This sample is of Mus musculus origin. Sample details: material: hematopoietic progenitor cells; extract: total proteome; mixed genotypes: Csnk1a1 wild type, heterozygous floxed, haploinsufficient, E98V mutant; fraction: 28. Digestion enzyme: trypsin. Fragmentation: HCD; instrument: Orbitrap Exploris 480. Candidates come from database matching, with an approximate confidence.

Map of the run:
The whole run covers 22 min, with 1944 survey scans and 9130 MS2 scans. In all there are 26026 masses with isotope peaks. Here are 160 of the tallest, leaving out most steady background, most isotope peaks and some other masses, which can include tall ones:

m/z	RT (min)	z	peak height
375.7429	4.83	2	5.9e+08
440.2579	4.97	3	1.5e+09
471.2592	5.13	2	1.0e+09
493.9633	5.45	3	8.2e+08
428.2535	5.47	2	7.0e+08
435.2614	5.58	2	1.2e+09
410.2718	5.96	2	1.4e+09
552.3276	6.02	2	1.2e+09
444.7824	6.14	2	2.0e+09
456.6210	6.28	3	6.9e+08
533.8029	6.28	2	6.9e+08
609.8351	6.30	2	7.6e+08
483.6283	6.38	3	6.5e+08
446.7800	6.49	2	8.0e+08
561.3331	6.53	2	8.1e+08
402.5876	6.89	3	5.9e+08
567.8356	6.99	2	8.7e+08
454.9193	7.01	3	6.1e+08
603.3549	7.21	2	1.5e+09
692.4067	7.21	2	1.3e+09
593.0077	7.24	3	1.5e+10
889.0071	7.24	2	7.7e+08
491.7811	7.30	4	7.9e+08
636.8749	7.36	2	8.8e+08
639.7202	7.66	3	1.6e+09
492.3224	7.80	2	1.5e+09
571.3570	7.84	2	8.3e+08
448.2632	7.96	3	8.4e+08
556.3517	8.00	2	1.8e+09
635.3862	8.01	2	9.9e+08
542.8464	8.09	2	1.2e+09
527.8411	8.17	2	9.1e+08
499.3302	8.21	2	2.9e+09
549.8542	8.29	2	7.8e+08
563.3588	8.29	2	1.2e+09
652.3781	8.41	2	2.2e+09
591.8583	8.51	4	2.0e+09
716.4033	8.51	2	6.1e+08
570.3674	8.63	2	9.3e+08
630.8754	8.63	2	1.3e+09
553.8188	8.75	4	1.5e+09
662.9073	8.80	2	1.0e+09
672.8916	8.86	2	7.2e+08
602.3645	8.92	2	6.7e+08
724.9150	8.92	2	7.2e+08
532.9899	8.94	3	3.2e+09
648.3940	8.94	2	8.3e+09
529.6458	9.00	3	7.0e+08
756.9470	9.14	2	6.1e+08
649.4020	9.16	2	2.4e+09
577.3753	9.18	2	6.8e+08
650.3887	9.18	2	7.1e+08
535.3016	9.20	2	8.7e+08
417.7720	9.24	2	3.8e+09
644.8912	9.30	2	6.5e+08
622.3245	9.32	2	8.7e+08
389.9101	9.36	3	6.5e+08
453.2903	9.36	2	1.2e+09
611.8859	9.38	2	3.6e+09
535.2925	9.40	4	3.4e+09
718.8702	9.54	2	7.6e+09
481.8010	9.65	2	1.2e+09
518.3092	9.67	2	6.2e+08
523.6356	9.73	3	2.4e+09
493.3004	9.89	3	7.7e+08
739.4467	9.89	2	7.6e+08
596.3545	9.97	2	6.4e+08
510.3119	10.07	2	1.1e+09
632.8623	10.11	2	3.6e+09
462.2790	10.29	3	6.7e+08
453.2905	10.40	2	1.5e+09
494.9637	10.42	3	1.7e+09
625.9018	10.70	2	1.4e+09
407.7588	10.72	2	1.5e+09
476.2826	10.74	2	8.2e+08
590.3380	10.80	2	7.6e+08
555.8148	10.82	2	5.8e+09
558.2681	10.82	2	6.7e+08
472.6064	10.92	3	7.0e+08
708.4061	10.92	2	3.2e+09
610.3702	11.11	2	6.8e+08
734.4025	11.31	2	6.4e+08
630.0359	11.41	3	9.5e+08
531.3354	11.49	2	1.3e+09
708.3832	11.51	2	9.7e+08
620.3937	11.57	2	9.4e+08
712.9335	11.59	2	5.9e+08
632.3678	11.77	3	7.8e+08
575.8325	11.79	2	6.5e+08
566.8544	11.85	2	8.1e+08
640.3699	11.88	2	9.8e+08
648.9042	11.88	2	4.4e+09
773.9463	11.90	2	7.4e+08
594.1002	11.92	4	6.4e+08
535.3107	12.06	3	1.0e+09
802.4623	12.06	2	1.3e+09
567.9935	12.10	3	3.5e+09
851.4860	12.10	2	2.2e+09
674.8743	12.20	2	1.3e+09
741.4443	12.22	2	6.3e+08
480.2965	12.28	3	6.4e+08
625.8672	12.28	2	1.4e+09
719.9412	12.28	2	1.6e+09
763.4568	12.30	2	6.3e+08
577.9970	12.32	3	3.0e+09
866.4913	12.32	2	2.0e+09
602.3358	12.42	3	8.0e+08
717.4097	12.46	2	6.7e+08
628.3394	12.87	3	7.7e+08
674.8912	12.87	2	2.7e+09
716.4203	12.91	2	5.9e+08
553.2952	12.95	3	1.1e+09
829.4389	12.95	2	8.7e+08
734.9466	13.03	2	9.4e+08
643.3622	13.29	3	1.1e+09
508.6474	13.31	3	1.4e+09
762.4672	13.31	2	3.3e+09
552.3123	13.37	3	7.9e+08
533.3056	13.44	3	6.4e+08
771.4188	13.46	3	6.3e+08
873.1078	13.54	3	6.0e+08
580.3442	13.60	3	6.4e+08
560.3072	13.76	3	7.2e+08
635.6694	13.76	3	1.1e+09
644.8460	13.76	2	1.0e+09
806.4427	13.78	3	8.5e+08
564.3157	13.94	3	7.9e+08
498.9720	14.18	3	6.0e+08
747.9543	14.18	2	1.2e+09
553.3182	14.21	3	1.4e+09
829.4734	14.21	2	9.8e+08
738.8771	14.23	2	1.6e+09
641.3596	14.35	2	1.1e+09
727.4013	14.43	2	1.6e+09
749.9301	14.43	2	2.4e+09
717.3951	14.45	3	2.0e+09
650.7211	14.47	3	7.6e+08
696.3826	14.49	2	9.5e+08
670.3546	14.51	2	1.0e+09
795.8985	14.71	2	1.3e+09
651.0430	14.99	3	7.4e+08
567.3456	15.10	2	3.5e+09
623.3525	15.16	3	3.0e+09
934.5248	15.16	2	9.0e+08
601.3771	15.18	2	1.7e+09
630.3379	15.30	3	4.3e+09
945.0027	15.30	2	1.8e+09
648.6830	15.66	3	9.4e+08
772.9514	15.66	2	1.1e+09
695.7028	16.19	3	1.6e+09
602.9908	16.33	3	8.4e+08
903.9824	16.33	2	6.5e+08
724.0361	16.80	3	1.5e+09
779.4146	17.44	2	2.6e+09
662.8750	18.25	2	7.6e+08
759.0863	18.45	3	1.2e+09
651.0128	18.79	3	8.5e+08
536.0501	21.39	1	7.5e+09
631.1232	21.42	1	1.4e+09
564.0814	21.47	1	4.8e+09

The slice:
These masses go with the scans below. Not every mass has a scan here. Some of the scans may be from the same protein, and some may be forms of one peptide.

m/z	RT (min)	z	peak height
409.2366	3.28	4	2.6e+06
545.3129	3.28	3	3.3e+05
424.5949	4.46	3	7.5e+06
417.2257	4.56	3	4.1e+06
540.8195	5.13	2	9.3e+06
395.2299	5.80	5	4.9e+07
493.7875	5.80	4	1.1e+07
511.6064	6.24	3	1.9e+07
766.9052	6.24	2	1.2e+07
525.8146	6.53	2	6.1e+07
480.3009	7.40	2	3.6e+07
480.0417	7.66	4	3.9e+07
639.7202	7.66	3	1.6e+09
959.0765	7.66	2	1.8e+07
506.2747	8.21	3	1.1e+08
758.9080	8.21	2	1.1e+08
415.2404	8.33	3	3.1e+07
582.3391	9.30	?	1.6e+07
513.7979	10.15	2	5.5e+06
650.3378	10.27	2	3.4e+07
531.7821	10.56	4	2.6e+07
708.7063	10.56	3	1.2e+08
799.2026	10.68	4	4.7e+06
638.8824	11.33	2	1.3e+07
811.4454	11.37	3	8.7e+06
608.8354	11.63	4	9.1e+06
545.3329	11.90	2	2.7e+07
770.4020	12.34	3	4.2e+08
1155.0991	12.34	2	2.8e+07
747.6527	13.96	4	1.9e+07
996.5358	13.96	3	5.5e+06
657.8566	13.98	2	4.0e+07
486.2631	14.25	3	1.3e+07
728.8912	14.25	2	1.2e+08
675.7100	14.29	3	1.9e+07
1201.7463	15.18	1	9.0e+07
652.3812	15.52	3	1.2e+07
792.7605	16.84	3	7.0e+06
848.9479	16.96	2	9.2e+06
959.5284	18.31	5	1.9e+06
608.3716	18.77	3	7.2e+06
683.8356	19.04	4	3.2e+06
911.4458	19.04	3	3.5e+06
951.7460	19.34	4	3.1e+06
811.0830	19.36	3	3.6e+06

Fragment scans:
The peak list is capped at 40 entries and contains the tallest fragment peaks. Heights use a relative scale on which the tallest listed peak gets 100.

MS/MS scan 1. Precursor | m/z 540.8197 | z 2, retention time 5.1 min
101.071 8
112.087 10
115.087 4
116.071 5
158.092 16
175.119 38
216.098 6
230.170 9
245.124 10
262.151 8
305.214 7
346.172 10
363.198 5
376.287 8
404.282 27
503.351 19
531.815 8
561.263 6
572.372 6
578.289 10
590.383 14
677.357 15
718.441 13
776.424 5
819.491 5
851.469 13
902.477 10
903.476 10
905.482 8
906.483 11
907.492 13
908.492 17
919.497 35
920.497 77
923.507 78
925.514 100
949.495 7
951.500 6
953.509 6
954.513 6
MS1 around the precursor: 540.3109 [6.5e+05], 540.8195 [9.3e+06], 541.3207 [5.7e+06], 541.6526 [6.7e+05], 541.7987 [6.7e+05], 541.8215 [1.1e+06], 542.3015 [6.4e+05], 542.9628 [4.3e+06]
What each peak is:
* 101.07 = Q immonium
* 112.09 = R-NH3 immonium
* 158.09 = y1-NH3
* 175.12 = y1
* 245.12 = y2-NH3
* 262.15 = y2
* 305.21 = intact tag
* 346.17 = y3-NH3
* 363.20 = y3
* 376.29 = a1
* 404.28 = b1
* 503.35 = b2
* 531.82 = prec-H2O^2+
* 561.26 = y5-NH3
* 572.37 = b3-H2O
* 578.29 = y5
* 590.38 = b3
* 677.36 = y6
* 718.44 = b4
* 819.49 = b5
Candidate sequences:
- (tmtpro)-VVSQTSR	0.99

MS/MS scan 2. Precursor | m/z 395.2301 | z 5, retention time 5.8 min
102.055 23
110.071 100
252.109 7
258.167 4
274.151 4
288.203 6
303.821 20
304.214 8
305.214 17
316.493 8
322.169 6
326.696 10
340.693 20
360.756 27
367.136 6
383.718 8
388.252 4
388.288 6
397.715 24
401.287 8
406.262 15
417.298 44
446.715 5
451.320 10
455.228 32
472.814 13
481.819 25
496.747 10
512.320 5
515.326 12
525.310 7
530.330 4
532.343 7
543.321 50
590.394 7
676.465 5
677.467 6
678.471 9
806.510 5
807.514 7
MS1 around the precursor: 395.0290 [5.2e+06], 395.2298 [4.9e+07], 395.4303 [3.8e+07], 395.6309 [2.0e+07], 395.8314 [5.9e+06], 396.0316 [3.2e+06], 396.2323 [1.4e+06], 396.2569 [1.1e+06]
What each peak is:
* 102.06 = E immonium
* 110.07 = H immonium
* 252.11 = internal HN
* 303.82 = b5^3+
* 304.21 = y2^2+
* 305.21 = intact tag
* 340.69 = b3^2+
* 360.76 = y3^2+
* 367.14 = internal HND
* 397.72 = b4^2+
* 406.26 = b1
* 417.30 = y4^2+
* 446.72 = b5-NH3^2+
* 451.32 = y1
* 455.23 = b5^2+
* 472.81 = y5-H2O^2+
* 481.82 = y5^2+
* 496.75 = b6-H2O^2+
* 512.32 = internal ELIR
* 515.33 = a2
* 525.31 = b2-H2O
* 532.34 = y6^2+
* 543.32 = b2
* 590.39 = y2-NH3
Candidate sequences:
- (tmtpro)-THHNDTELIRK(tmtpro)	0.99

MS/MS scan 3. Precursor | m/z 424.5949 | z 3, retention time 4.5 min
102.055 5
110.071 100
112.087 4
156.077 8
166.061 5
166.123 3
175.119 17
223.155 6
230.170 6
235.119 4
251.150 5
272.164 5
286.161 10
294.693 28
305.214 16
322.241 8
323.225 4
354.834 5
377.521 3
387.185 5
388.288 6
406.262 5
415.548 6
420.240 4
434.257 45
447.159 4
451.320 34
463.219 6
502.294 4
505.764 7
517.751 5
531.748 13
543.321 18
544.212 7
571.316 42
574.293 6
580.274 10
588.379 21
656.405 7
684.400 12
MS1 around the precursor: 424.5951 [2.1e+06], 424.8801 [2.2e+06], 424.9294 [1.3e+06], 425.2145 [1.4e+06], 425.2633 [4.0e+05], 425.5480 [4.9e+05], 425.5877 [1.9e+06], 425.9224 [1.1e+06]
What each peak is: none
Candidate sequences: not identified

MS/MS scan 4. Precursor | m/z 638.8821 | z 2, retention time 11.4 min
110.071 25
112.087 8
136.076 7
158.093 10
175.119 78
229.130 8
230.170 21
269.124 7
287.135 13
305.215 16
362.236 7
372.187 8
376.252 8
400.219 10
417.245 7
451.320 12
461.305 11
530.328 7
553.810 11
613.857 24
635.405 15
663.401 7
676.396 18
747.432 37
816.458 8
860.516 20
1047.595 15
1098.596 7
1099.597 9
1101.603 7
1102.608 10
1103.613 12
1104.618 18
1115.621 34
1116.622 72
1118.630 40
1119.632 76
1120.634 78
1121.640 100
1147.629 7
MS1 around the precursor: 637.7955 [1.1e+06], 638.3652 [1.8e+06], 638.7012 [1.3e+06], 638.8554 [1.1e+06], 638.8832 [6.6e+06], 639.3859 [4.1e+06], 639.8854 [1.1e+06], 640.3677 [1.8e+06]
What each peak is:
* 112.09 = R-NH3 immonium
* 158.09 = y1-NH3
* 175.12 = y1
* 287.14 = y2-NH3
* 305.22 = intact tag
* 362.24 = b1
* 400.22 = y3-NH3
* 417.25 = y3
* 461.31 = b2
* 530.33 = y4
* 676.40 = b4
* 747.43 = b5
* 816.46 = y7
* 860.52 = b6
Candidate sequences:
- (tmtpro)-GVSQALLER	0.99

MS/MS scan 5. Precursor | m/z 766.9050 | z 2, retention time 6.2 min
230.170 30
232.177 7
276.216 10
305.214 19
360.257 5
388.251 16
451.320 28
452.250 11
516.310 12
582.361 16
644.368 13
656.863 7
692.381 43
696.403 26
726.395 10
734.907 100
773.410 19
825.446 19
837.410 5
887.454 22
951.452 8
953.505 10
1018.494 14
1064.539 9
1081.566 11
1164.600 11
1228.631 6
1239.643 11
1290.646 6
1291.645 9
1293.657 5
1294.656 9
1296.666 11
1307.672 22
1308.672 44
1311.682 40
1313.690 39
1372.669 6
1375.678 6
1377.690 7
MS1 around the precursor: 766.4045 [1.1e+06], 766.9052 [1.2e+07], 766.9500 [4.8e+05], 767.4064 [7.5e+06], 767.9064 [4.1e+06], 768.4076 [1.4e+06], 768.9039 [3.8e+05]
What each peak is:
* 305.21 = intact tag
* 451.32 = y1
* 452.25 = b1
* 516.31 = b2-CH4SO
* 582.36 = y2
* 644.37 = b3-CH4SO
* 696.40 = y3
* 734.91 = prec-CH4SO^2+
* 773.41 = b4-CH4SO
* 825.45 = y4
* 837.41 = b4
* 887.45 = b5-CH4SO
* 951.45 = b5
* 953.51 = y5
* 1018.49 = b6-CH4SO
* 1064.54 = y6-NH3
* 1081.57 = y6
Candidate sequences:
- (tmtpro)-M(ox)QQENMK(tmtpro)	0.99

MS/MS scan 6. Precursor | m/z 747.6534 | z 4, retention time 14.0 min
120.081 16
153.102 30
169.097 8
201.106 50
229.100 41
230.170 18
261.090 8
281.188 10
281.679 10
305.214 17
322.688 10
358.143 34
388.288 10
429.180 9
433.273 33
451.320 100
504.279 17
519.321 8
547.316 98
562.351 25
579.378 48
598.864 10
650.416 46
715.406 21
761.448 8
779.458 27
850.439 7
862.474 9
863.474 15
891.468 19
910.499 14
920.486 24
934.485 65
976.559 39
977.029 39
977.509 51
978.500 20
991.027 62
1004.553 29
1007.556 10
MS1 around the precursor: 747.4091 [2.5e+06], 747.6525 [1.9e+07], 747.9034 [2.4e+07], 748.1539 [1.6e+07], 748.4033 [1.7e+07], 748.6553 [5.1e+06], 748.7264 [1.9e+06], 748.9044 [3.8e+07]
What each peak is:
* 120.08 = F immonium
* 169.10 = internal PA
* 201.11 = internal PM-CO
* 229.10 = internal PM
* 261.09 = internal ME
* 281.68 = y2-NH3^2+
* 305.21 = intact tag
* 358.14 = internal PME
* 429.18 = internal PMEA
* 433.27 = b1
* 451.32 = y1
* 504.28 = y6^2+
* 519.32 = a2
* 547.32 = b2
* 562.35 = y2-NH3
* 579.38 = y2
* 650.42 = y3
* 715.41 = b4
* 761.45 = y4-H2O
* 779.46 = y4
* 850.44 = b13^2+
* 862.47 = b5
* 910.50 = y5
* 934.49 = b15^2+
* 977.51 = b6
* 991.03 = b16^2+
* 1007.56 = y6
Candidate sequences:
- (tmtpro)-QNPAFDPAEARPTPALPMEAQK(tmtpro)	0.99

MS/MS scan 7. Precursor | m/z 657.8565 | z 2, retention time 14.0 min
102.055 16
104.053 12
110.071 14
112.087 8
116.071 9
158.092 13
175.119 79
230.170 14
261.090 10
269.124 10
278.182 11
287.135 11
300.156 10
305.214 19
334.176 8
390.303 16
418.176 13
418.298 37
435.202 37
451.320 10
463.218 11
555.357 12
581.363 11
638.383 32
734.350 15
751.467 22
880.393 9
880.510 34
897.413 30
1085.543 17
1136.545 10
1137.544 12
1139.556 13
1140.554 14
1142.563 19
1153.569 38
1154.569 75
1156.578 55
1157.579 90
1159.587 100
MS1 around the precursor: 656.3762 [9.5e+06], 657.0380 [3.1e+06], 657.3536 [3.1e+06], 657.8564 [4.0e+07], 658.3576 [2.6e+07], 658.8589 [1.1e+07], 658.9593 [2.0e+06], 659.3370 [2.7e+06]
What each peak is:
* 102.06 = E immonium
* 104.05 = M immonium
* 112.09 = R-NH3 immonium
* 158.09 = y1-NH3
* 175.12 = y1
* 287.14 = y2-NH3
* 300.16 = internal GLE
* 305.21 = intact tag
* 334.18 = internal YGL
* 390.30 = a1
* 418.18 = y3-NH3
* 418.30 = b1
* 435.20 = y3
* 463.22 = internal YGLE
* 581.36 = b2
* 638.38 = b3
* 734.35 = y6
* 751.47 = b4
* 880.39 = y7-NH3
* 880.51 = b5
* 897.41 = y7
Candidate sequences:
- (tmtpro)-LYGLEMER	0.99

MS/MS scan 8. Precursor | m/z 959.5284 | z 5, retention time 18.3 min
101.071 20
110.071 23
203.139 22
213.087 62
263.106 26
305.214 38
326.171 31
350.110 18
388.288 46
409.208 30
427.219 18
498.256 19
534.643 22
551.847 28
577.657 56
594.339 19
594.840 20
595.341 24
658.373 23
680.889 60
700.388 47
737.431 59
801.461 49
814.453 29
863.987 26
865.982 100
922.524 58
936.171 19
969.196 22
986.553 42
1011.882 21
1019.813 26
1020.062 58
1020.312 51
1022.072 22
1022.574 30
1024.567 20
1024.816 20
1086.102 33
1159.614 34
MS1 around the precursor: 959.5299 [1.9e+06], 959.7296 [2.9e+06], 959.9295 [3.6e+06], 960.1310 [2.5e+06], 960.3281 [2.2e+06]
What each peak is:
* 101.07 = Q immonium
* 110.07 = H immonium
* 203.14 = y2
* 213.09 = internal PD
* 305.21 = intact tag
* 326.17 = internal PDL
* 427.22 = internal PDLT
* 498.26 = internal PDLTA
* 534.64 = b8^3+
* 551.85 = b4^2+
* 577.66 = b9^3+
* 680.89 = b6^2+
* 700.39 = y7
* 737.43 = b7^2+
* 801.46 = b8^2+
* 865.98 = b9^2+
* 922.52 = b10^2+
* 936.17 = b18^3+
* 969.20 = b19^3+
* 986.55 = b11^2+
* 1011.88 = b20^3+
* 1022.07 = b12^2+
* 1022.57 = b12^2+ 13C
* 1086.10 = b13^2+
Candidate sequences:
- (tmtpro)-K(tmtpro)LHDEEIQELQAQIQEQHVQIDVDVSK(tmtpro)PDLTAAL	0.90

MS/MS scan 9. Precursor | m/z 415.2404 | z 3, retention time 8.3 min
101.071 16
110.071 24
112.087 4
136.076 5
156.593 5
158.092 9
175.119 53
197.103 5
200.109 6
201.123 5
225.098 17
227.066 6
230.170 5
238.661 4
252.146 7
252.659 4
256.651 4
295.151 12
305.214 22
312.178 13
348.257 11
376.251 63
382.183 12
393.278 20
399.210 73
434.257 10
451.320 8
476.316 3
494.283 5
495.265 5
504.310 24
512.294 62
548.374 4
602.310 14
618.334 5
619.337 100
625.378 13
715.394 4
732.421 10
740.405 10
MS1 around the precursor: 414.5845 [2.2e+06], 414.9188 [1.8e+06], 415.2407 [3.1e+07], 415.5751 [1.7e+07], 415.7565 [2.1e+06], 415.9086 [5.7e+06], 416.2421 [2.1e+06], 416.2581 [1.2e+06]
What each peak is:
* 101.07 = Q immonium
* 110.07 = H immonium
* 112.09 = R-NH3 immonium
* 156.59 = y2^2+
* 158.09 = y1-NH3
* 175.12 = y1
* 197.10 = internal SH-CO
* 200.11 = y3^2+
* 201.12 = internal LS
* 225.10 = internal SH
* 256.65 = y4^2+
* 295.15 = y2-NH3
* 305.21 = intact tag
* 312.18 = y2
* 348.26 = a1
* 376.25 = b1
* 382.18 = y3-NH3
* 399.21 = y3
* 476.32 = a2
* 494.28 = y4-H2O
* 495.27 = y4-NH3
* 504.31 = b2
* 512.29 = y4
* 602.31 = b3-NH3
* 619.34 = b3
* 625.38 = y5
* 715.39 = b4-NH3
* 732.42 = b4
* 740.41 = y6
Candidate sequences:
- (tmtpro)-AQDLLSHR	0.99

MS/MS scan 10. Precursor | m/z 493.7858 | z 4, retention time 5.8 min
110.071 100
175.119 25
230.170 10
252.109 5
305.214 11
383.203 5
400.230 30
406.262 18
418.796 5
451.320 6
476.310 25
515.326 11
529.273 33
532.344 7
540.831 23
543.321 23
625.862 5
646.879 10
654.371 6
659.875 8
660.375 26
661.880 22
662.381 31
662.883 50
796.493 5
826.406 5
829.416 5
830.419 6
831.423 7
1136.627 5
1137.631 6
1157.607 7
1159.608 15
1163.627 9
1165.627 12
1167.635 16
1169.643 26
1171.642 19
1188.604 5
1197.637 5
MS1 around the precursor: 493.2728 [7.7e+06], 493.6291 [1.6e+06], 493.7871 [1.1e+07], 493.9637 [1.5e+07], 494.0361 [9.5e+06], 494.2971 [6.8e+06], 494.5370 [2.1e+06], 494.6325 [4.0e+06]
Same neutral mass as scan 2, in a different charge state and at about the same time. Shared peaks include scan 2's b1, b2, y1 and y6^2+.
What each peak is:
* 110.07 = H immonium
* 305.21 = intact tag
* 406.26 = b1
* 451.32 = y1
* 515.33 = a2
* 532.34 = y6^2+
* 543.32 = b2
* 646.88 = y8^2+
Candidate sequences:
- (tmtpro)-THHNDTELIRK(tmtpro)	0.99

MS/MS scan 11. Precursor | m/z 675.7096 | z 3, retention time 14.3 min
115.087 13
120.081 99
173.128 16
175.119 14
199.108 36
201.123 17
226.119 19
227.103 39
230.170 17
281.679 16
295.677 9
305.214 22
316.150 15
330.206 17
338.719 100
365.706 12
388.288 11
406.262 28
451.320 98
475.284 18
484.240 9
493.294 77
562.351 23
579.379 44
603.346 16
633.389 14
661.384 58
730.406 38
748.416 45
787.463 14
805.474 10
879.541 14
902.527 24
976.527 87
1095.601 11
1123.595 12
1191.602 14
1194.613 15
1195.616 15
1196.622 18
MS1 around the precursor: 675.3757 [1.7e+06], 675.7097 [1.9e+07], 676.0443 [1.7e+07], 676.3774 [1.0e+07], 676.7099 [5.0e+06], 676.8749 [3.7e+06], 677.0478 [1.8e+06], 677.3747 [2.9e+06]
What each peak is:
* 120.08 = F immonium
* 173.13 = internal SL-CO
* 199.11 = internal PE-CO
* 201.12 = internal SL
* 226.12 = internal PQ
* 227.10 = internal PE
* 281.68 = y2-NH3^2+
* 305.21 = intact tag
* 316.15 = internal SLD
* 330.21 = y3-NH3^2+
* 338.72 = y3^2+
* 406.26 = b1
* 451.32 = y1
* 475.28 = b2-H2O
* 484.24 = internal PASLD
* 493.29 = b2
* 562.35 = a3
* 579.38 = y2
* 633.39 = a4
* 661.38 = b4
* 730.41 = b5-H2O
* 748.42 = b5
* 787.46 = y4-H2O
* 805.47 = y4
* 902.53 = y5
* 976.53 = b7
* 1095.60 = a8
* 1123.60 = b8
Candidate sequences:
- (tmtpro)-TSPASLDFPEPQK(tmtpro)	0.99

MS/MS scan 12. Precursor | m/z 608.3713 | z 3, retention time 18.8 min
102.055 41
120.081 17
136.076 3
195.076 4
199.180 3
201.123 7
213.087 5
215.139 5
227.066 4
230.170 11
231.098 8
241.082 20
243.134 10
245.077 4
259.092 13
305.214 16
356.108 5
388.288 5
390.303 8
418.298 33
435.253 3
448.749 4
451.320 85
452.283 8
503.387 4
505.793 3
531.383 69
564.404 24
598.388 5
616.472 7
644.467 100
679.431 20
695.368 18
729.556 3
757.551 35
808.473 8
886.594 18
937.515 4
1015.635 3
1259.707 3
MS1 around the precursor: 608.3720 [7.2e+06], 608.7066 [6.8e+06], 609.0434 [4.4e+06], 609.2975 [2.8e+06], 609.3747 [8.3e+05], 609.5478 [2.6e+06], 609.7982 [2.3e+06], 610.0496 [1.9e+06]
What each peak is:
* 102.06 = E immonium
* 215.14 = internal LE-CO
* 227.07 = internal ED-H2O
* 231.10 = internal EE-CO
* 241.08 = internal EE-H2O
* 243.13 = internal LE
* 245.08 = internal ED
* 259.09 = internal EE
* 305.21 = intact tag
* 390.30 = a1
* 418.30 = b1
* 451.32 = y1
* 503.39 = a2
* 531.38 = b2
* 564.40 = y2
* 616.47 = a3
* 644.47 = b3
* 679.43 = y3
* 729.56 = a4
* 757.55 = b4
* 808.47 = y4
* 886.59 = b5
* 937.52 = y5
* 1015.64 = b6
* 1259.71 = b8
Candidate sequences:
- (tmtpro)-LLLLEEEDLK(tmtpro)	0.99

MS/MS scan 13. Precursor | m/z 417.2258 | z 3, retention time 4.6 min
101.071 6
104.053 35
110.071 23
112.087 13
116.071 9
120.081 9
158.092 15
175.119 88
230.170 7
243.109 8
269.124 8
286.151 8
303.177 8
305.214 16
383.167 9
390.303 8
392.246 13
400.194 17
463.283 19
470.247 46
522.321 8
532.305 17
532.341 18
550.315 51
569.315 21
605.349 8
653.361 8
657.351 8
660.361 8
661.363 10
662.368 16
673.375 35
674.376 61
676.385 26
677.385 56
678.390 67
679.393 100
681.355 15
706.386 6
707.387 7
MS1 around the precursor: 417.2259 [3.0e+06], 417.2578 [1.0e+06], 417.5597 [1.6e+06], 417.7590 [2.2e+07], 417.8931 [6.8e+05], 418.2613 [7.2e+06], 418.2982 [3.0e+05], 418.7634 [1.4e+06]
What each peak is:
* 104.05 = M immonium
* 110.07 = H immonium
* 112.09 = R-NH3 immonium
* 158.09 = y1-NH3
* 175.12 = y1
* 305.21 = intact tag
* 392.25 = b1
* 463.28 = b2
* 470.25 = y4
* 522.32 = a3
* 532.31 = b3-H2O
* 550.32 = b3
* 569.32 = y5
* 653.36 = a4
* 681.36 = b4
Candidate sequences:
- (tmtpro)-SASMVGTHR	0.99

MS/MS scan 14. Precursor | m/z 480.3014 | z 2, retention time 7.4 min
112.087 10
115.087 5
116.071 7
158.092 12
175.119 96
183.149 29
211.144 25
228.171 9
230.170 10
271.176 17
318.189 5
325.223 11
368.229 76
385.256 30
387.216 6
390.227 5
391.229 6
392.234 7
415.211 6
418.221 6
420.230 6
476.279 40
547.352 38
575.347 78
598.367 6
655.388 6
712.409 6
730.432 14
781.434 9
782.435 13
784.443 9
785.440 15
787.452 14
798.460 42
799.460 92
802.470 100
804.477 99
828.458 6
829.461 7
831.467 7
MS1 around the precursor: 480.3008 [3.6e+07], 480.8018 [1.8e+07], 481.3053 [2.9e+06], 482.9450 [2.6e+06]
What each peak is:
* 112.09 = R-NH3 immonium
* 158.09 = y1-NH3
* 175.12 = y1
* 271.18 = y5^2+
* 368.23 = y3-NH3
* 385.26 = y3
* 476.28 = b3
* 547.35 = a4
* 575.35 = b4
* 598.37 = y6
Candidate sequences:
- (tmtpro)-GGGVPLR	0.95

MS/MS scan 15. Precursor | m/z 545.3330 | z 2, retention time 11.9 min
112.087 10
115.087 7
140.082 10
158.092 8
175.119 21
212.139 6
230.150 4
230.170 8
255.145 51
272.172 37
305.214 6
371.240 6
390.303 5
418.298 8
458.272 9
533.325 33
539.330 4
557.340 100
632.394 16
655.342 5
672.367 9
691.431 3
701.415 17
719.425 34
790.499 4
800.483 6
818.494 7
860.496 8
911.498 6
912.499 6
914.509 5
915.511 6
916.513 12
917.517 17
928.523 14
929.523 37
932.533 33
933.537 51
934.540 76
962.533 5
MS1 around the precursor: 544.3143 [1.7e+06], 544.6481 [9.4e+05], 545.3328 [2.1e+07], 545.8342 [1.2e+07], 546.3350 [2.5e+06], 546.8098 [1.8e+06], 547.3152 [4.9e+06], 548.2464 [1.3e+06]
What each peak is:
* 112.09 = R-NH3 immonium
* 158.09 = y1-NH3
* 175.12 = y1
* 255.15 = y2-NH3
* 272.17 = y2
* 305.21 = intact tag
* 371.24 = y3
* 390.30 = a1
* 418.30 = b1
* 458.27 = y4
* 533.33 = b2
* 539.33 = y5-H2O
* 557.34 = y5
* 632.39 = b3
* 655.34 = y6-NH3
* 672.37 = y6
* 691.43 = a4
* 701.42 = b4-H2O
* 719.43 = b4
* 790.50 = a5
* 800.48 = b5-H2O
* 818.49 = b5
Candidate sequences:
- (tmtpro)-LDVSVPR	0.99

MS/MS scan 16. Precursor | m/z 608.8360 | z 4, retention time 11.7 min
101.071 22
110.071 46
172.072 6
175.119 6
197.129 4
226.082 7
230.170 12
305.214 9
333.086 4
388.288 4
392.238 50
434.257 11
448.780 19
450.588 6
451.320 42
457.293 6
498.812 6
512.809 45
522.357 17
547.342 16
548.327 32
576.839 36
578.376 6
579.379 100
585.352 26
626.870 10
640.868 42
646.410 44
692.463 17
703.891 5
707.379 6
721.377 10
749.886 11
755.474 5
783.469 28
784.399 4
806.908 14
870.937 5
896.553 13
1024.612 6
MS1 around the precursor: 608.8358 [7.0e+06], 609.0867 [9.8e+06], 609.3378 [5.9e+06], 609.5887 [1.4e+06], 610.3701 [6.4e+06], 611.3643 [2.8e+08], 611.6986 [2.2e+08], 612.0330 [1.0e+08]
What each peak is:
* 101.07 = Q immonium
* 110.07 = H immonium
* 305.21 = intact tag
* 333.09 = internal C(cam)GN(deam)
* 392.24 = b4^2+
* 434.26 = b1
* 448.78 = b5^2+
* 451.32 = y1
* 512.81 = b6^2+
* 522.36 = y2
* 547.34 = b2
* 548.33 = b7^2+
* 576.84 = b8^2+
* 579.38 = y3
* 640.87 = b9^2+
* 646.41 = b3
* 692.46 = y4
* 755.47 = a4
* 783.47 = b4
* 806.91 = b12^2+
* 870.94 = b13^2+
* 896.55 = b5
* 1024.61 = b6
Candidate sequences:
- (tmtpro)-EIVHLQAGQC(cam)GN(deam)QIGAK(tmtpro)	0.55
- (tmtpro)-EIVHLQAGQ(deam)C(cam)GNQIGAK(tmtpro)	0.35

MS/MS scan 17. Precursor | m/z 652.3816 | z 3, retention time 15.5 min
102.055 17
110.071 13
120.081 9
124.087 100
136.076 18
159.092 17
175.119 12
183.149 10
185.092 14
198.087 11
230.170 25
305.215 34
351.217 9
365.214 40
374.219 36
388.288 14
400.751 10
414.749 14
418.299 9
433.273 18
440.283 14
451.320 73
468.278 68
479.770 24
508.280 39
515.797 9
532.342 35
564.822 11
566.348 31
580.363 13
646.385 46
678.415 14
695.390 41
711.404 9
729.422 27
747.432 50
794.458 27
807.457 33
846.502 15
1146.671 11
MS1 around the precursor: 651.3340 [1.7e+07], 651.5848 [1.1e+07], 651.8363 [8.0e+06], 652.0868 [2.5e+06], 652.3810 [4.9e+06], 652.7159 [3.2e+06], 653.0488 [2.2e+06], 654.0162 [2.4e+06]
What each peak is:
* 102.06 = E immonium
* 305.22 = intact tag
* 433.27 = b2
* 451.32 = y1
* 532.34 = b3
* 566.35 = y2
* 646.39 = b4
* 695.39 = y3
* 729.42 = b5-H2O
* 747.43 = b5
* 794.46 = y4
* 846.50 = b6
Candidate sequences:
- (tmtpro)-AGVNTVTTLVEN(deam)K(tmtpro)	0.99

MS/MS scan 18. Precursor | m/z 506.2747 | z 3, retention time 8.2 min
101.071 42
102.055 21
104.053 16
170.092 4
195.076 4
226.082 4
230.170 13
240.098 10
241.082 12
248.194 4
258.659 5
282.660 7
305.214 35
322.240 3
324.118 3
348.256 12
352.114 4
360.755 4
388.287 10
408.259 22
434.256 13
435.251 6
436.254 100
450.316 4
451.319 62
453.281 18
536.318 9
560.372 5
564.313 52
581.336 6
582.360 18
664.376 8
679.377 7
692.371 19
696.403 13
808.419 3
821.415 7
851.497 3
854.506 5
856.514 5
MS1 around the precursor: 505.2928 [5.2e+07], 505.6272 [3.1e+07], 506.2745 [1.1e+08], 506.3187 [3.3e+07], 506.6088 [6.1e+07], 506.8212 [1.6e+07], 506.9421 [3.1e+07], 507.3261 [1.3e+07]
Against scan 5, this peptide measures about 15.99 Da lighter. The peaks in common include that scan's y1, y2 and y3. Shifted by that mass: scan 5's b1 to 436.25, b4 to 821.42.
What each peak is:
* 101.07 = Q immonium
* 102.06 = E immonium
* 104.05 = M immonium
* 305.21 = intact tag
* 408.26 = a1
* 436.25 = b1
* 451.32 = y1
* 536.32 = a2
* 564.31 = b2
* 582.36 = y2
* 664.38 = a3
* 679.38 = y3-NH3
* 692.37 = b3
* 696.40 = y3
* 808.42 = y4-NH3
* 821.42 = b4
Candidate sequences:
- (tmtpro)-MQQENMK(tmtpro)	0.99

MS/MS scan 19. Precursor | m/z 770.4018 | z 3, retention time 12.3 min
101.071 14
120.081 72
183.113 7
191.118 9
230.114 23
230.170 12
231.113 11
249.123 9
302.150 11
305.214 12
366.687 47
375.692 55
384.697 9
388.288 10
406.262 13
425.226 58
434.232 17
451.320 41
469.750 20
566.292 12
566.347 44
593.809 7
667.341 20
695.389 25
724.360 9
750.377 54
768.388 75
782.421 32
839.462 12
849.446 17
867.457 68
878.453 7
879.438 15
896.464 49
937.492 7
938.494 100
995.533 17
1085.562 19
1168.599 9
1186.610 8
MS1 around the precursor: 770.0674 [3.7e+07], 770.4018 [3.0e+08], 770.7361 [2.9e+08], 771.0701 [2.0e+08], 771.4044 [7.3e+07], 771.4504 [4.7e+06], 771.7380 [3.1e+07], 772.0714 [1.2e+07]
What each peak is:
* 101.07 = Q immonium
* 120.08 = F immonium
* 230.11 = internal TQ
* 231.11 = internal FT-H2O
* 249.12 = internal FT
* 305.21 = intact tag
* 406.26 = b1
* 451.32 = y1
* 566.29 = b2
* 566.35 = y2
* 667.34 = b3
* 695.39 = y3
* 750.38 = b4-H2O
* 768.39 = b4
* 782.42 = y4
* 839.46 = a5
* 849.45 = b5-H2O
* 867.46 = b5
* 878.45 = y5-H2O
* 879.44 = y5-NH3
* 896.46 = y5
* 938.49 = b6
* 995.53 = y6
* 1085.56 = b7
* 1168.60 = b8-H2O
* 1186.61 = b8
Candidate sequences:
- (tmtpro)-TC(cam)TTVAFTQVNSEDK(tmtpro)	0.99

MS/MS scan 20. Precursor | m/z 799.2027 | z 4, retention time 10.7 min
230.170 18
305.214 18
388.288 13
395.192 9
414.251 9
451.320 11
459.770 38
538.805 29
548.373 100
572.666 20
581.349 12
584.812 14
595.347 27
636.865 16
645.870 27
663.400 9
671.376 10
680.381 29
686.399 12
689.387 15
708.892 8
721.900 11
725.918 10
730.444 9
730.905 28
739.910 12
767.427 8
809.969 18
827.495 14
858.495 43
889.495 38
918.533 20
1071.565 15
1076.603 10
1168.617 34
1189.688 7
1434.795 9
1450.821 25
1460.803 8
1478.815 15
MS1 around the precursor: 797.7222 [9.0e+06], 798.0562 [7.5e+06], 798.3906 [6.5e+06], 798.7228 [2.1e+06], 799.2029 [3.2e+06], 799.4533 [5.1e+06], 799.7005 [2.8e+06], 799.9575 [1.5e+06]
What each peak is:
* 305.21 = intact tag
* 395.19 = internal PPAE
* 451.32 = y1
* 459.77 = b5^2+
* 538.81 = b7^2+
* 548.37 = y2
* 572.67 = y10^3+
* 595.35 = b8^2+
* 636.87 = b9-H2O^2+
* 645.87 = b9^2+
* 663.40 = y3
* 680.38 = b10-H2O^2+
* 689.39 = b10^2+
* 725.92 = y7^2+
* 730.44 = internal PAEK(tmtpro)
* 730.91 = b11-H2O^2+
* 739.91 = b11^2+
* 809.97 = y9^2+
* 827.50 = internal PPAEK(tmtpro)
* 858.50 = y10^2+
* 889.50 = y5
* 918.53 = b5
* 1076.60 = b7
* 1189.69 = b8
* 1450.82 = a11
* 1460.80 = b11-H2O
* 1478.82 = b11
Candidate sequences:
- (tmtpro)-RQTLDASLTSTPPAEK(tmtpro)PEDPK(tmtpro)	0.99

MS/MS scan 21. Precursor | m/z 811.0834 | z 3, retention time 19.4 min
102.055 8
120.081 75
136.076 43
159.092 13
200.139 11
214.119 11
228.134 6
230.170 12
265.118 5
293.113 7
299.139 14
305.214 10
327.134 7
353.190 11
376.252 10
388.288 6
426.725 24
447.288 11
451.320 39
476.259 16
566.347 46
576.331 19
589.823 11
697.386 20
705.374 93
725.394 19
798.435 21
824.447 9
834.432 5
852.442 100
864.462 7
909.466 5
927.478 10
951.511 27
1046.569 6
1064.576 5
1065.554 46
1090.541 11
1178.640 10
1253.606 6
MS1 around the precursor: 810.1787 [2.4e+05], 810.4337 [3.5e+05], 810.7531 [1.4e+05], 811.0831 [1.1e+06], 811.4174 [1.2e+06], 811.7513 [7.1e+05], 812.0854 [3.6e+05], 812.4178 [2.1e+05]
What each peak is:
* 102.06 = E immonium
* 120.08 = F immonium
* 136.08 = Y immonium
* 200.14 = internal NI-CO
* 214.12 = internal VN
* 228.13 = internal NI
* 265.12 = internal YE-CO
* 293.11 = internal YE
* 299.14 = internal YY-CO
* 305.21 = intact tag
* 327.13 = internal YY
* 376.25 = b1
* 447.29 = b2
* 451.32 = y1
* 566.35 = y2
* 576.33 = b3
* 697.39 = y3
* 705.37 = b4
* 798.44 = y4
* 824.45 = a5
* 834.43 = b5-H2O
* 852.44 = b5
* 909.47 = y5-H2O
* 927.48 = y5
* 951.51 = b6
* 1065.55 = b7
* 1090.54 = y6
* 1178.64 = b8
* 1253.61 = y7
Candidate sequences:
- (tmtpro)-AAEEFVNIYYETMDK(tmtpro)	0.99

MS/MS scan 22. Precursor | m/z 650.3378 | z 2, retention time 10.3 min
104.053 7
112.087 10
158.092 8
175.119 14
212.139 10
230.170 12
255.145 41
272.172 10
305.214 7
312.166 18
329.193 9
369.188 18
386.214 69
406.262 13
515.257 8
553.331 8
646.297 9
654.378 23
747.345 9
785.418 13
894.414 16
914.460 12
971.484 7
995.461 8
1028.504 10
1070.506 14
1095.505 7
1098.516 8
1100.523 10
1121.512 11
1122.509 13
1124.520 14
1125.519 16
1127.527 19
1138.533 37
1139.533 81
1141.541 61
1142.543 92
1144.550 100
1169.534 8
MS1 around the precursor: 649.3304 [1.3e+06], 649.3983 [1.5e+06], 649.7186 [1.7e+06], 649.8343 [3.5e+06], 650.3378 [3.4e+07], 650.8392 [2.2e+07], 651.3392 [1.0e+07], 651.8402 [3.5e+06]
What each peak is:
* 104.05 = M immonium
* 112.09 = R-NH3 immonium
* 158.09 = y1-NH3
* 175.12 = y1
* 255.15 = y2-NH3
* 272.17 = y2
* 305.21 = intact tag
* 312.17 = y3-NH3
* 329.19 = y3
* 369.19 = y4-NH3
* 386.21 = y4
* 406.26 = b1
* 515.26 = y5
* 553.33 = b2
* 646.30 = y6
* 654.38 = b3
* 747.35 = y7
* 785.42 = b4
* 894.41 = y8
* 914.46 = b5
* 971.48 = b6
* 1028.50 = b7
Candidate sequences:
- (tmtpro)-TFTMEGGPR	0.99

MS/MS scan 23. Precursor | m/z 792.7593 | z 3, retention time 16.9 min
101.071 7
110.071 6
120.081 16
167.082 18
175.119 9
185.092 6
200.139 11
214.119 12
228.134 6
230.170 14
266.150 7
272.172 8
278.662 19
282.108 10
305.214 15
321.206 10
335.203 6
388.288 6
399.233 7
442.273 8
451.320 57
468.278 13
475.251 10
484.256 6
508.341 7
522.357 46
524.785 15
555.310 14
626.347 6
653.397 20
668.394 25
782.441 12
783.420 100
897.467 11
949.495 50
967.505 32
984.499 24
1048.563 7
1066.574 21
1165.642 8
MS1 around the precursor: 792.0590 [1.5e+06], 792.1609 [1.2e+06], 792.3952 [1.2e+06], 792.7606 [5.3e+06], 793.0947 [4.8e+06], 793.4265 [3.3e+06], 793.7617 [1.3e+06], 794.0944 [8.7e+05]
What each peak is:
* 167.08 = internal PS-H2O
* 185.09 = internal PS
* 200.14 = internal NI-CO
* 214.12 = internal VN
* 228.13 = internal NI
* 305.21 = intact tag
* 451.32 = y1
* 468.28 = b1
* 522.36 = y2
* 555.31 = b2
* 653.40 = y3
* 668.39 = b3
* 782.44 = y4
* 783.42 = b4
* 897.47 = y5
* 949.50 = b6-H2O
* 967.51 = b6
* 984.50 = y6
* 1048.56 = b7-H2O
* 1066.57 = b7
* 1165.64 = b8
Candidate sequences:
- (tmtpro)-YSIDPSVVNISDEMAK(tmtpro)	0.99

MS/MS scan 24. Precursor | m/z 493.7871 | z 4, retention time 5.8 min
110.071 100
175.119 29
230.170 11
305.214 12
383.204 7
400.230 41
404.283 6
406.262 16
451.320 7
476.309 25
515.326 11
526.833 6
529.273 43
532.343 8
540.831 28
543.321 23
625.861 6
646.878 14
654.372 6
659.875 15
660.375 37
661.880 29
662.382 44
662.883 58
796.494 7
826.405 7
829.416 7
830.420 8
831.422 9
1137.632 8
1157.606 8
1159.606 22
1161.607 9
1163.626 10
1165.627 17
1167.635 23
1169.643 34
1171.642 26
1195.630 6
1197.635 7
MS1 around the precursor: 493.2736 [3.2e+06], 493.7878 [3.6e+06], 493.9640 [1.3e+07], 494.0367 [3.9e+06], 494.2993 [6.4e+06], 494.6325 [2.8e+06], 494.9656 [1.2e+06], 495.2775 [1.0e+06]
Same neutral mass as scan 2, at another charge and at about the same time. Shared peaks include scan 2's b1, b2, y1 and y6^2+.
What each peak is:
* 110.07 = H immonium
* 305.21 = intact tag
* 406.26 = b1
* 451.32 = y1
* 515.33 = a2
* 532.34 = y6^2+
* 543.32 = b2
* 646.88 = y8^2+
Candidate sequences:
- (tmtpro)-THHNDTELIRK(tmtpro)	0.98

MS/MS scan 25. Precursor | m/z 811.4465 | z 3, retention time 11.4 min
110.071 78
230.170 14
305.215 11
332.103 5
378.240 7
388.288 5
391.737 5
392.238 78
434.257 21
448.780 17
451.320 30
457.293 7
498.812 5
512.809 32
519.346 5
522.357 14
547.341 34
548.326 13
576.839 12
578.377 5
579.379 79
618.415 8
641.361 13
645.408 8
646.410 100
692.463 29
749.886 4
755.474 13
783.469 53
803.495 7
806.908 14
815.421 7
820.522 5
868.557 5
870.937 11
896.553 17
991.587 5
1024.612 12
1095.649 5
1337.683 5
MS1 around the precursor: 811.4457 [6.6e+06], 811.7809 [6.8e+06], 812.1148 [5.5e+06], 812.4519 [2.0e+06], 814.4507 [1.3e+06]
What each peak is:
* 110.07 = H immonium
* 305.22 = intact tag
* 332.10 = internal C(cam)GN
* 392.24 = b4^2+
* 434.26 = b1
* 448.78 = b5^2+
* 451.32 = y1
* 512.81 = b6^2+
* 519.35 = a2
* 522.36 = y2
* 547.34 = b2
* 548.33 = b7^2+
* 576.84 = b8^2+
* 579.38 = y3
* 618.42 = a3
* 641.36 = b9^2+
* 646.41 = b3
* 692.46 = y4
* 749.89 = b11^2+
* 755.47 = a4
* 783.47 = b4
* 803.50 = y5-NH3
* 806.91 = b12^2+
* 820.52 = y5
* 868.56 = a5
* 870.94 = b13^2+
* 896.55 = b5
* 991.59 = y7
* 1024.61 = b6
* 1095.65 = b7
* 1337.68 = y10
Candidate sequences:
- (tmtpro)-EIVHLQAGQ(deam)C(cam)GNQIGAK(tmtpro)	0.50
- (tmtpro)-EIVHIQAGQ(deam)C(cam)GNQIGAK(tmtpro)	0.50
The I/L forms fit the peaks equally well.

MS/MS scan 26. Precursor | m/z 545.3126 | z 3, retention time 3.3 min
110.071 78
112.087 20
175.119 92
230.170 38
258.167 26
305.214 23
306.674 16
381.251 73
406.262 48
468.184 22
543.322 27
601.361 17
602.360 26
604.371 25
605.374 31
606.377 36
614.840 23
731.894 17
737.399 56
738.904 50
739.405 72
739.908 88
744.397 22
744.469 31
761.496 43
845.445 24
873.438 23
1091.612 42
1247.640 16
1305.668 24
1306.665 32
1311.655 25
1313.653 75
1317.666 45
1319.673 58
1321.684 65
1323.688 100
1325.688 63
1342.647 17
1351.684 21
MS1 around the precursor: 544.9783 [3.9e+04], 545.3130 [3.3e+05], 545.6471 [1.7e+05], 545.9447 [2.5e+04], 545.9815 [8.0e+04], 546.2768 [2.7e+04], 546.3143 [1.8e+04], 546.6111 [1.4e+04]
What each peak is:
* 110.07 = H immonium
* 112.09 = R-NH3 immonium
* 175.12 = y1
* 305.21 = intact tag
* 306.67 = b3-H2O^2+
* 381.25 = y4^2+
* 406.26 = b1
* 468.18 = internal HSNE
* 543.32 = b2
* 602.36 = a3
* 614.84 = y8^2+
* 744.40 = b4
* 744.47 = y4-NH3
* 761.50 = y4
* 845.45 = a5
* 873.44 = b5
* 1091.61 = y7
Candidate sequences:
- (tmtpro)-THSNEPGK(tmtpro)R	0.99

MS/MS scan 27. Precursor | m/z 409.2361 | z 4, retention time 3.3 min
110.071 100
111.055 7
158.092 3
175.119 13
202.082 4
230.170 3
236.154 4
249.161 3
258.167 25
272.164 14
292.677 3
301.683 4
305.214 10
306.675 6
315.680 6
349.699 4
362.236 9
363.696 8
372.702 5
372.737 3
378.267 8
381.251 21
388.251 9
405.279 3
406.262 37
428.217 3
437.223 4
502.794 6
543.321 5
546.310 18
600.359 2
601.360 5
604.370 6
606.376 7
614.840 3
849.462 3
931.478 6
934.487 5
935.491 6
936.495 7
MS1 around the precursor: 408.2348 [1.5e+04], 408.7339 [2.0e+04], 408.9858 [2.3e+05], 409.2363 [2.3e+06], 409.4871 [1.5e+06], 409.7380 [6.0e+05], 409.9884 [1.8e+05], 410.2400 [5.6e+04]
The same neutral mass as scan 26, at another charge and at about the same time. Recurring here: scan 26's b1, b2, y1, y4^2+ and y8^2+.
What each peak is:
* 110.07 = H immonium
* 158.09 = y1-NH3
* 175.12 = y1
* 202.08 = internal SN
* 272.16 = b2^2+
* 305.21 = intact tag
* 306.68 = b3-H2O^2+
* 315.68 = b3^2+
* 363.70 = b4-H2O^2+
* 372.70 = b4^2+
* 372.74 = y4-NH3^2+
* 378.27 = a1
* 381.25 = y4^2+
* 406.26 = b1
* 428.22 = b5-H2O^2+
* 437.22 = b5^2+
* 502.79 = y6^2+
* 543.32 = b2
* 546.31 = y7^2+
* 614.84 = y8^2+
Candidate sequences:
- (tmtpro)-THSNEPGK(tmtpro)R	0.99

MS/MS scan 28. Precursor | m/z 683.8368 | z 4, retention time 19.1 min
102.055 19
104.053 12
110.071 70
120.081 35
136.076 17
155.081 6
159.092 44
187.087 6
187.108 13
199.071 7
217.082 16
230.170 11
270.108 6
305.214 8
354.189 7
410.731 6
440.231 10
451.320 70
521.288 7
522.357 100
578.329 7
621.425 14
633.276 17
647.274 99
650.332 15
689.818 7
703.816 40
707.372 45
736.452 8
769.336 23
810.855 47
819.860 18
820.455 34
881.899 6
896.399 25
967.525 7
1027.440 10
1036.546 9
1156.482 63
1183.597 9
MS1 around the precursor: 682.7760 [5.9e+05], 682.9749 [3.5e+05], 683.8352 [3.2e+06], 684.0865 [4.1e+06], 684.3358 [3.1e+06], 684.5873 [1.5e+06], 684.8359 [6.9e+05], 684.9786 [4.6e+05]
What each peak is:
* 102.06 = E immonium
* 104.05 = M immonium
* 110.07 = H immonium
* 159.09 = W immonium
* 199.07 = internal TD-H2O
* 217.08 = internal TD
* 305.21 = intact tag
* 451.32 = y1
* 521.29 = b2
* 522.36 = y2
* 621.43 = y3
* 647.27 = b8^2+
* 650.33 = b3
* 703.82 = b9^2+
* 736.45 = y4
* 769.34 = b10^2+
* 810.86 = b11-H2O^2+
* 819.86 = b11^2+
* 896.40 = b5
* 1027.44 = b6
* 1156.48 = b7
Candidate sequences:
- (tmtpro)-SEEMDMEHIMTWATDVAK(tmtpro)	0.99

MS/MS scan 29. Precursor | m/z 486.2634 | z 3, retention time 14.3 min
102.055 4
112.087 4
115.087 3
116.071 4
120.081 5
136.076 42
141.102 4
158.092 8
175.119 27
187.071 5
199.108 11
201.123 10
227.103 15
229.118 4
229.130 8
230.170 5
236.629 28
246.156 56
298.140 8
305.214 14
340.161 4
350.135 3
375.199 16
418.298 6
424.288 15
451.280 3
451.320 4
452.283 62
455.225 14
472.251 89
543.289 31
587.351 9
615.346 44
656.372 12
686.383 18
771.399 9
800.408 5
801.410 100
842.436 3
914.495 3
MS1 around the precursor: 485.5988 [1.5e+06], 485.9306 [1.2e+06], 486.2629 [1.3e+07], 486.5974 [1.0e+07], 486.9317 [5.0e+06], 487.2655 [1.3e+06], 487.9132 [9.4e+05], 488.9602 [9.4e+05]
What each peak is:
* 102.06 = E immonium
* 112.09 = R-NH3 immonium
* 120.08 = F immonium
* 136.08 = Y immonium
* 158.09 = y1-NH3
* 175.12 = y1
* 187.07 = internal AD
* 199.11 = internal PE-CO
* 201.12 = internal DL-CO
* 227.10 = internal PE
* 229.12 = internal DL
* 229.13 = y2-NH3
* 236.63 = y4^2+
* 246.16 = y2
* 298.14 = internal APE
* 305.21 = intact tag
* 350.14 = internal YAD
* 375.20 = y3
* 424.29 = a1
* 452.28 = b1
* 455.23 = y4-NH3
* 472.25 = y4
* 543.29 = y5
* 587.35 = a2
* 615.35 = b2
* 656.37 = y6
* 686.38 = b3
* 771.40 = y7
* 801.41 = b4
* 842.44 = y8
* 914.50 = b5
Candidate sequences:
- (tmtpro)-FYADLAPEAR	0.99

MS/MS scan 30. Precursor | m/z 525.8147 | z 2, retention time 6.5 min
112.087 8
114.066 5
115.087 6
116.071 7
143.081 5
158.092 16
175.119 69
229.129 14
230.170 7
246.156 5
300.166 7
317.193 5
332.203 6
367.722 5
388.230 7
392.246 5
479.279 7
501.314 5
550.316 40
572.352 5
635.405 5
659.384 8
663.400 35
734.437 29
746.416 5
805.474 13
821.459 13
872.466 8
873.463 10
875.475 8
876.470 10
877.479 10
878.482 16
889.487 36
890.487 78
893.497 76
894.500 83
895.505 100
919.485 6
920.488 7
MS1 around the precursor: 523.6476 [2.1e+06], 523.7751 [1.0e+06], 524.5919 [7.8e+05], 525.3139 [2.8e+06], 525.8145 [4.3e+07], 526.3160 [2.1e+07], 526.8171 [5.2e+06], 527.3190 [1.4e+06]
What each peak is:
* 112.09 = R-NH3 immonium
* 158.09 = y1-NH3
* 175.12 = y1
* 229.13 = y2-NH3
* 246.16 = y2
* 300.17 = y3-NH3
* 317.19 = y3
* 388.23 = y4
* 392.25 = b1
* 479.28 = b2
* 501.31 = y5
* 550.32 = b3
* 572.35 = y6
* 635.41 = a4
* 659.38 = y7
* 663.40 = b4
* 734.44 = b5
* 805.47 = b6
Candidate sequences:
- (tmtpro)-SSALAAAR	0.99

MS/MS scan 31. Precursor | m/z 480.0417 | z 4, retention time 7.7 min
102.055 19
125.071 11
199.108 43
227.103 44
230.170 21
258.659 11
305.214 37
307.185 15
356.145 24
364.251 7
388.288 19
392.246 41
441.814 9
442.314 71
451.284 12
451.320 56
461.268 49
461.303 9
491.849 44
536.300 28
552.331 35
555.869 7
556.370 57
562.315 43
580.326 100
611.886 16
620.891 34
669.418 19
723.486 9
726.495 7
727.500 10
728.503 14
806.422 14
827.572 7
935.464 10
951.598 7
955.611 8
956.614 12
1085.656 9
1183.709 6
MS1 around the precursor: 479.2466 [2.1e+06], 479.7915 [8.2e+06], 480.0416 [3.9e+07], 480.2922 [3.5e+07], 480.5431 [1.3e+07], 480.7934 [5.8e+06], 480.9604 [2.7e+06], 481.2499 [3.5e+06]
What each peak is:
* 102.06 = E immonium
* 199.11 = internal TP
* 227.10 = internal PE
* 305.21 = intact tag
* 356.15 = internal PEE
* 364.25 = a1
* 392.25 = b1
* 442.31 = y2^2+
* 451.28 = a2
* 451.32 = y1
* 461.27 = b2-H2O
* 491.85 = y3^2+
* 552.33 = a3
* 556.37 = y4^2+
* 562.32 = b3-H2O
* 580.33 = b3
* 611.89 = y5-H2O^2+
* 620.89 = y5^2+
* 669.42 = y6^2+
* 806.42 = b5
* 935.46 = b6
Candidate sequences:
- (tmtpro)-SSTPEEVK(tmtpro)K(tmtpro)	0.99

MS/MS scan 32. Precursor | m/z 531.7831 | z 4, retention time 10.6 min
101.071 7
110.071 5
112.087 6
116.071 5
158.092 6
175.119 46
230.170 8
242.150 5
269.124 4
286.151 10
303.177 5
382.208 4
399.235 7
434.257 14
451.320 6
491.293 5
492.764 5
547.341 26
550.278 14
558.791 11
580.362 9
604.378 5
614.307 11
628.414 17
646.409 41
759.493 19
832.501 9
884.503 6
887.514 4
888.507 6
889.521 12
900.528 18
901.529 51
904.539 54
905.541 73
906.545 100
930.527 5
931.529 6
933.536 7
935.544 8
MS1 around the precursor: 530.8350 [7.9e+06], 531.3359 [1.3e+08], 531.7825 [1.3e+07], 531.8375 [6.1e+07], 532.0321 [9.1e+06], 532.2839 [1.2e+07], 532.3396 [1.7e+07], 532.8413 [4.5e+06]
What each peak is:
* 101.07 = Q immonium
* 110.07 = H immonium
* 451.32 = y1
* 491.29 = b1
* 492.76 = b5^2+
* 550.28 = b6^2+
* 580.36 = y2
* 604.38 = b2
* 614.31 = b7^2+
Candidate sequences:
- (tmtpro)-WLHNEDQM(ox)AVEK(tmtpro)	0.90

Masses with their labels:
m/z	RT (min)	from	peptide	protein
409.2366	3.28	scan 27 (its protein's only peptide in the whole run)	(tmtpro)-THSNEPGK(tmtpro)R	Mkrn2 (rests on one peptide)
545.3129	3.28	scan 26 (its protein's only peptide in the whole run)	(tmtpro)-THSNEPGK(tmtpro)R	Mkrn2 (rests on one peptide)
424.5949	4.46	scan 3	no label	-
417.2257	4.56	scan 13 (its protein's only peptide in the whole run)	(tmtpro)-SASMVGTHR	Tcf12 (rests on one peptide)
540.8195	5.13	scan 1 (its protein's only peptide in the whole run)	(tmtpro)-VVSQTSR	Sppl2b (rests on one peptide)
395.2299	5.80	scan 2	(tmtpro)-THHNDTELIRK(tmtpro)	Gmps
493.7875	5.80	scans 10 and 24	(tmtpro)-THHNDTELIRK(tmtpro)	Gmps
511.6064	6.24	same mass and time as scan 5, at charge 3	(tmtpro)-M(ox)QQENMK(tmtpro)	Fbl
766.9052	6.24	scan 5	(tmtpro)-M(ox)QQENMK(tmtpro)	Fbl
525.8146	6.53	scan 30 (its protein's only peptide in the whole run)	(tmtpro)-SSALAAAR	Gfm2 (rests on one peptide)
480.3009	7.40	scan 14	(tmtpro)-GGGVPLR	Pdk1 (or a close relative)
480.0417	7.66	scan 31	(tmtpro)-SSTPEEVK(tmtpro)K(tmtpro)	Cfl1
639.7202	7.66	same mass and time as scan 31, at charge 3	(tmtpro)-SSTPEEVK(tmtpro)K(tmtpro)	Cfl1
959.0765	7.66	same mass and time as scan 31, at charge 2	(tmtpro)-SSTPEEVK(tmtpro)K(tmtpro)	Cfl1
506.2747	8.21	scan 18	(tmtpro)-MQQENMK(tmtpro)	Fbl
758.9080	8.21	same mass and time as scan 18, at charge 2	(tmtpro)-MQQENMK(tmtpro)	Fbl
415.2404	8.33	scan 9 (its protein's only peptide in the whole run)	(tmtpro)-AQDLLSHR	Zc3h13 (rests on one peptide)
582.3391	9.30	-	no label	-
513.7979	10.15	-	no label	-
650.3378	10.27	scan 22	(tmtpro)-TFTMEGGPR	Kifc1
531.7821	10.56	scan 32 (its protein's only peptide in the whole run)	(tmtpro)-WLHNEDQM(ox)AVEK(tmtpro)	Taldo1 (rests on one peptide)
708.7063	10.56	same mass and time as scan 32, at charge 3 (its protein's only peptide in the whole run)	(tmtpro)-WLHNEDQM(ox)AVEK(tmtpro)	Taldo1 (rests on one peptide)
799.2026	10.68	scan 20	(tmtpro)-RQTLDASLTSTPPAEK(tmtpro)PEDPK(tmtpro)	Abcb8
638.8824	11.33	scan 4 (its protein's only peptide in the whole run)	(tmtpro)-GVSQALLER	Cdt1 (rests on one peptide)
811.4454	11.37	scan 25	(tmtpro)-EIVHLQAGQ(deam)C(cam)GNQIGAK(tmtpro) (I or L uncertain)	Tubb4a (or a close relative)
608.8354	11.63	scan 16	(tmtpro)-EIVHLQAGQC(cam)GN(deam)QIGAK(tmtpro) (uncertain)	Tubb4a (or a close relative)
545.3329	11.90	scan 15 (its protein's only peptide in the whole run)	(tmtpro)-LDVSVPR	Apobr (rests on one peptide)
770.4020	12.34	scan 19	(tmtpro)-TC(cam)TTVAFTQVNSEDK(tmtpro)	Rpl7a
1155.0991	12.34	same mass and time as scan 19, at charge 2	(tmtpro)-TC(cam)TTVAFTQVNSEDK(tmtpro)	Rpl7a
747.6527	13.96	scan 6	(tmtpro)-QNPAFDPAEARPTPALPMEAQK(tmtpro)	Champ1
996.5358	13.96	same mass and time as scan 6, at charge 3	(tmtpro)-QNPAFDPAEARPTPALPMEAQK(tmtpro)	Champ1
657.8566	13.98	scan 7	(tmtpro)-LYGLEMER	Kifc1
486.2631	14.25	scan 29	(tmtpro)-FYADLAPEAR	Uap1l1
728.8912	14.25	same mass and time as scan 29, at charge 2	(tmtpro)-FYADLAPEAR	Uap1l1
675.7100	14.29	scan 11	(tmtpro)-TSPASLDFPEPQK(tmtpro)	Champ1
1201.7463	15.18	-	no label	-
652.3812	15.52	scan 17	(tmtpro)-AGVNTVTTLVEN(deam)K(tmtpro)	Rpl7a
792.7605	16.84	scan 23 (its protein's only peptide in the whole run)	(tmtpro)-YSIDPSVVNISDEMAK(tmtpro)	Slc4a7 (rests on one peptide)
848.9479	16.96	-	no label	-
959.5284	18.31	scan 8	(tmtpro)-K(tmtpro)LHDEEIQELQAQIQEQHVQIDVDVSK(tmtpro)PDLTAAL	Vim
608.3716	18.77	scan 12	(tmtpro)-LLLLEEEDLK(tmtpro)	Map3k20
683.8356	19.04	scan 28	(tmtpro)-SEEMDMEHIMTWATDVAK(tmtpro)	Map3k20
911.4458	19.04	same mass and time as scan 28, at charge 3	(tmtpro)-SEEMDMEHIMTWATDVAK(tmtpro)	Map3k20
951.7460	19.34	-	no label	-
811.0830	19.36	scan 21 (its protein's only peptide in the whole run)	(tmtpro)-AAEEFVNIYYETMDK(tmtpro)	Nxt2 (rests on one peptide)

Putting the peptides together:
- Scans 6 and 11: 2 peptides of Chromosome alignment-maintaining phosphoprotein 1 (Champ1, Q8K327). These scans cover residues 115-136 and 447-459 of its 802 residues.
- Scans 7 and 22: 2 peptides of Kinesin-like protein KIFC1 (Kifc1, Q9QWT9). These scans cover residues 291-298 and 418-426 of its 674 residues.
- Scans 12 and 28: 2 peptides of Mitogen-activated protein kinase kinase kinase 20 (Map3k20, Q9ESL4). These scans cover residues 99-116 and 378-387 of its 802 residues.
- Scans 17 and 19: 2 peptides of Large ribosomal subunit protein eL8 (Rpl7a, P12970). These scans cover residues 138-150 and 198-212 of its 266 residues.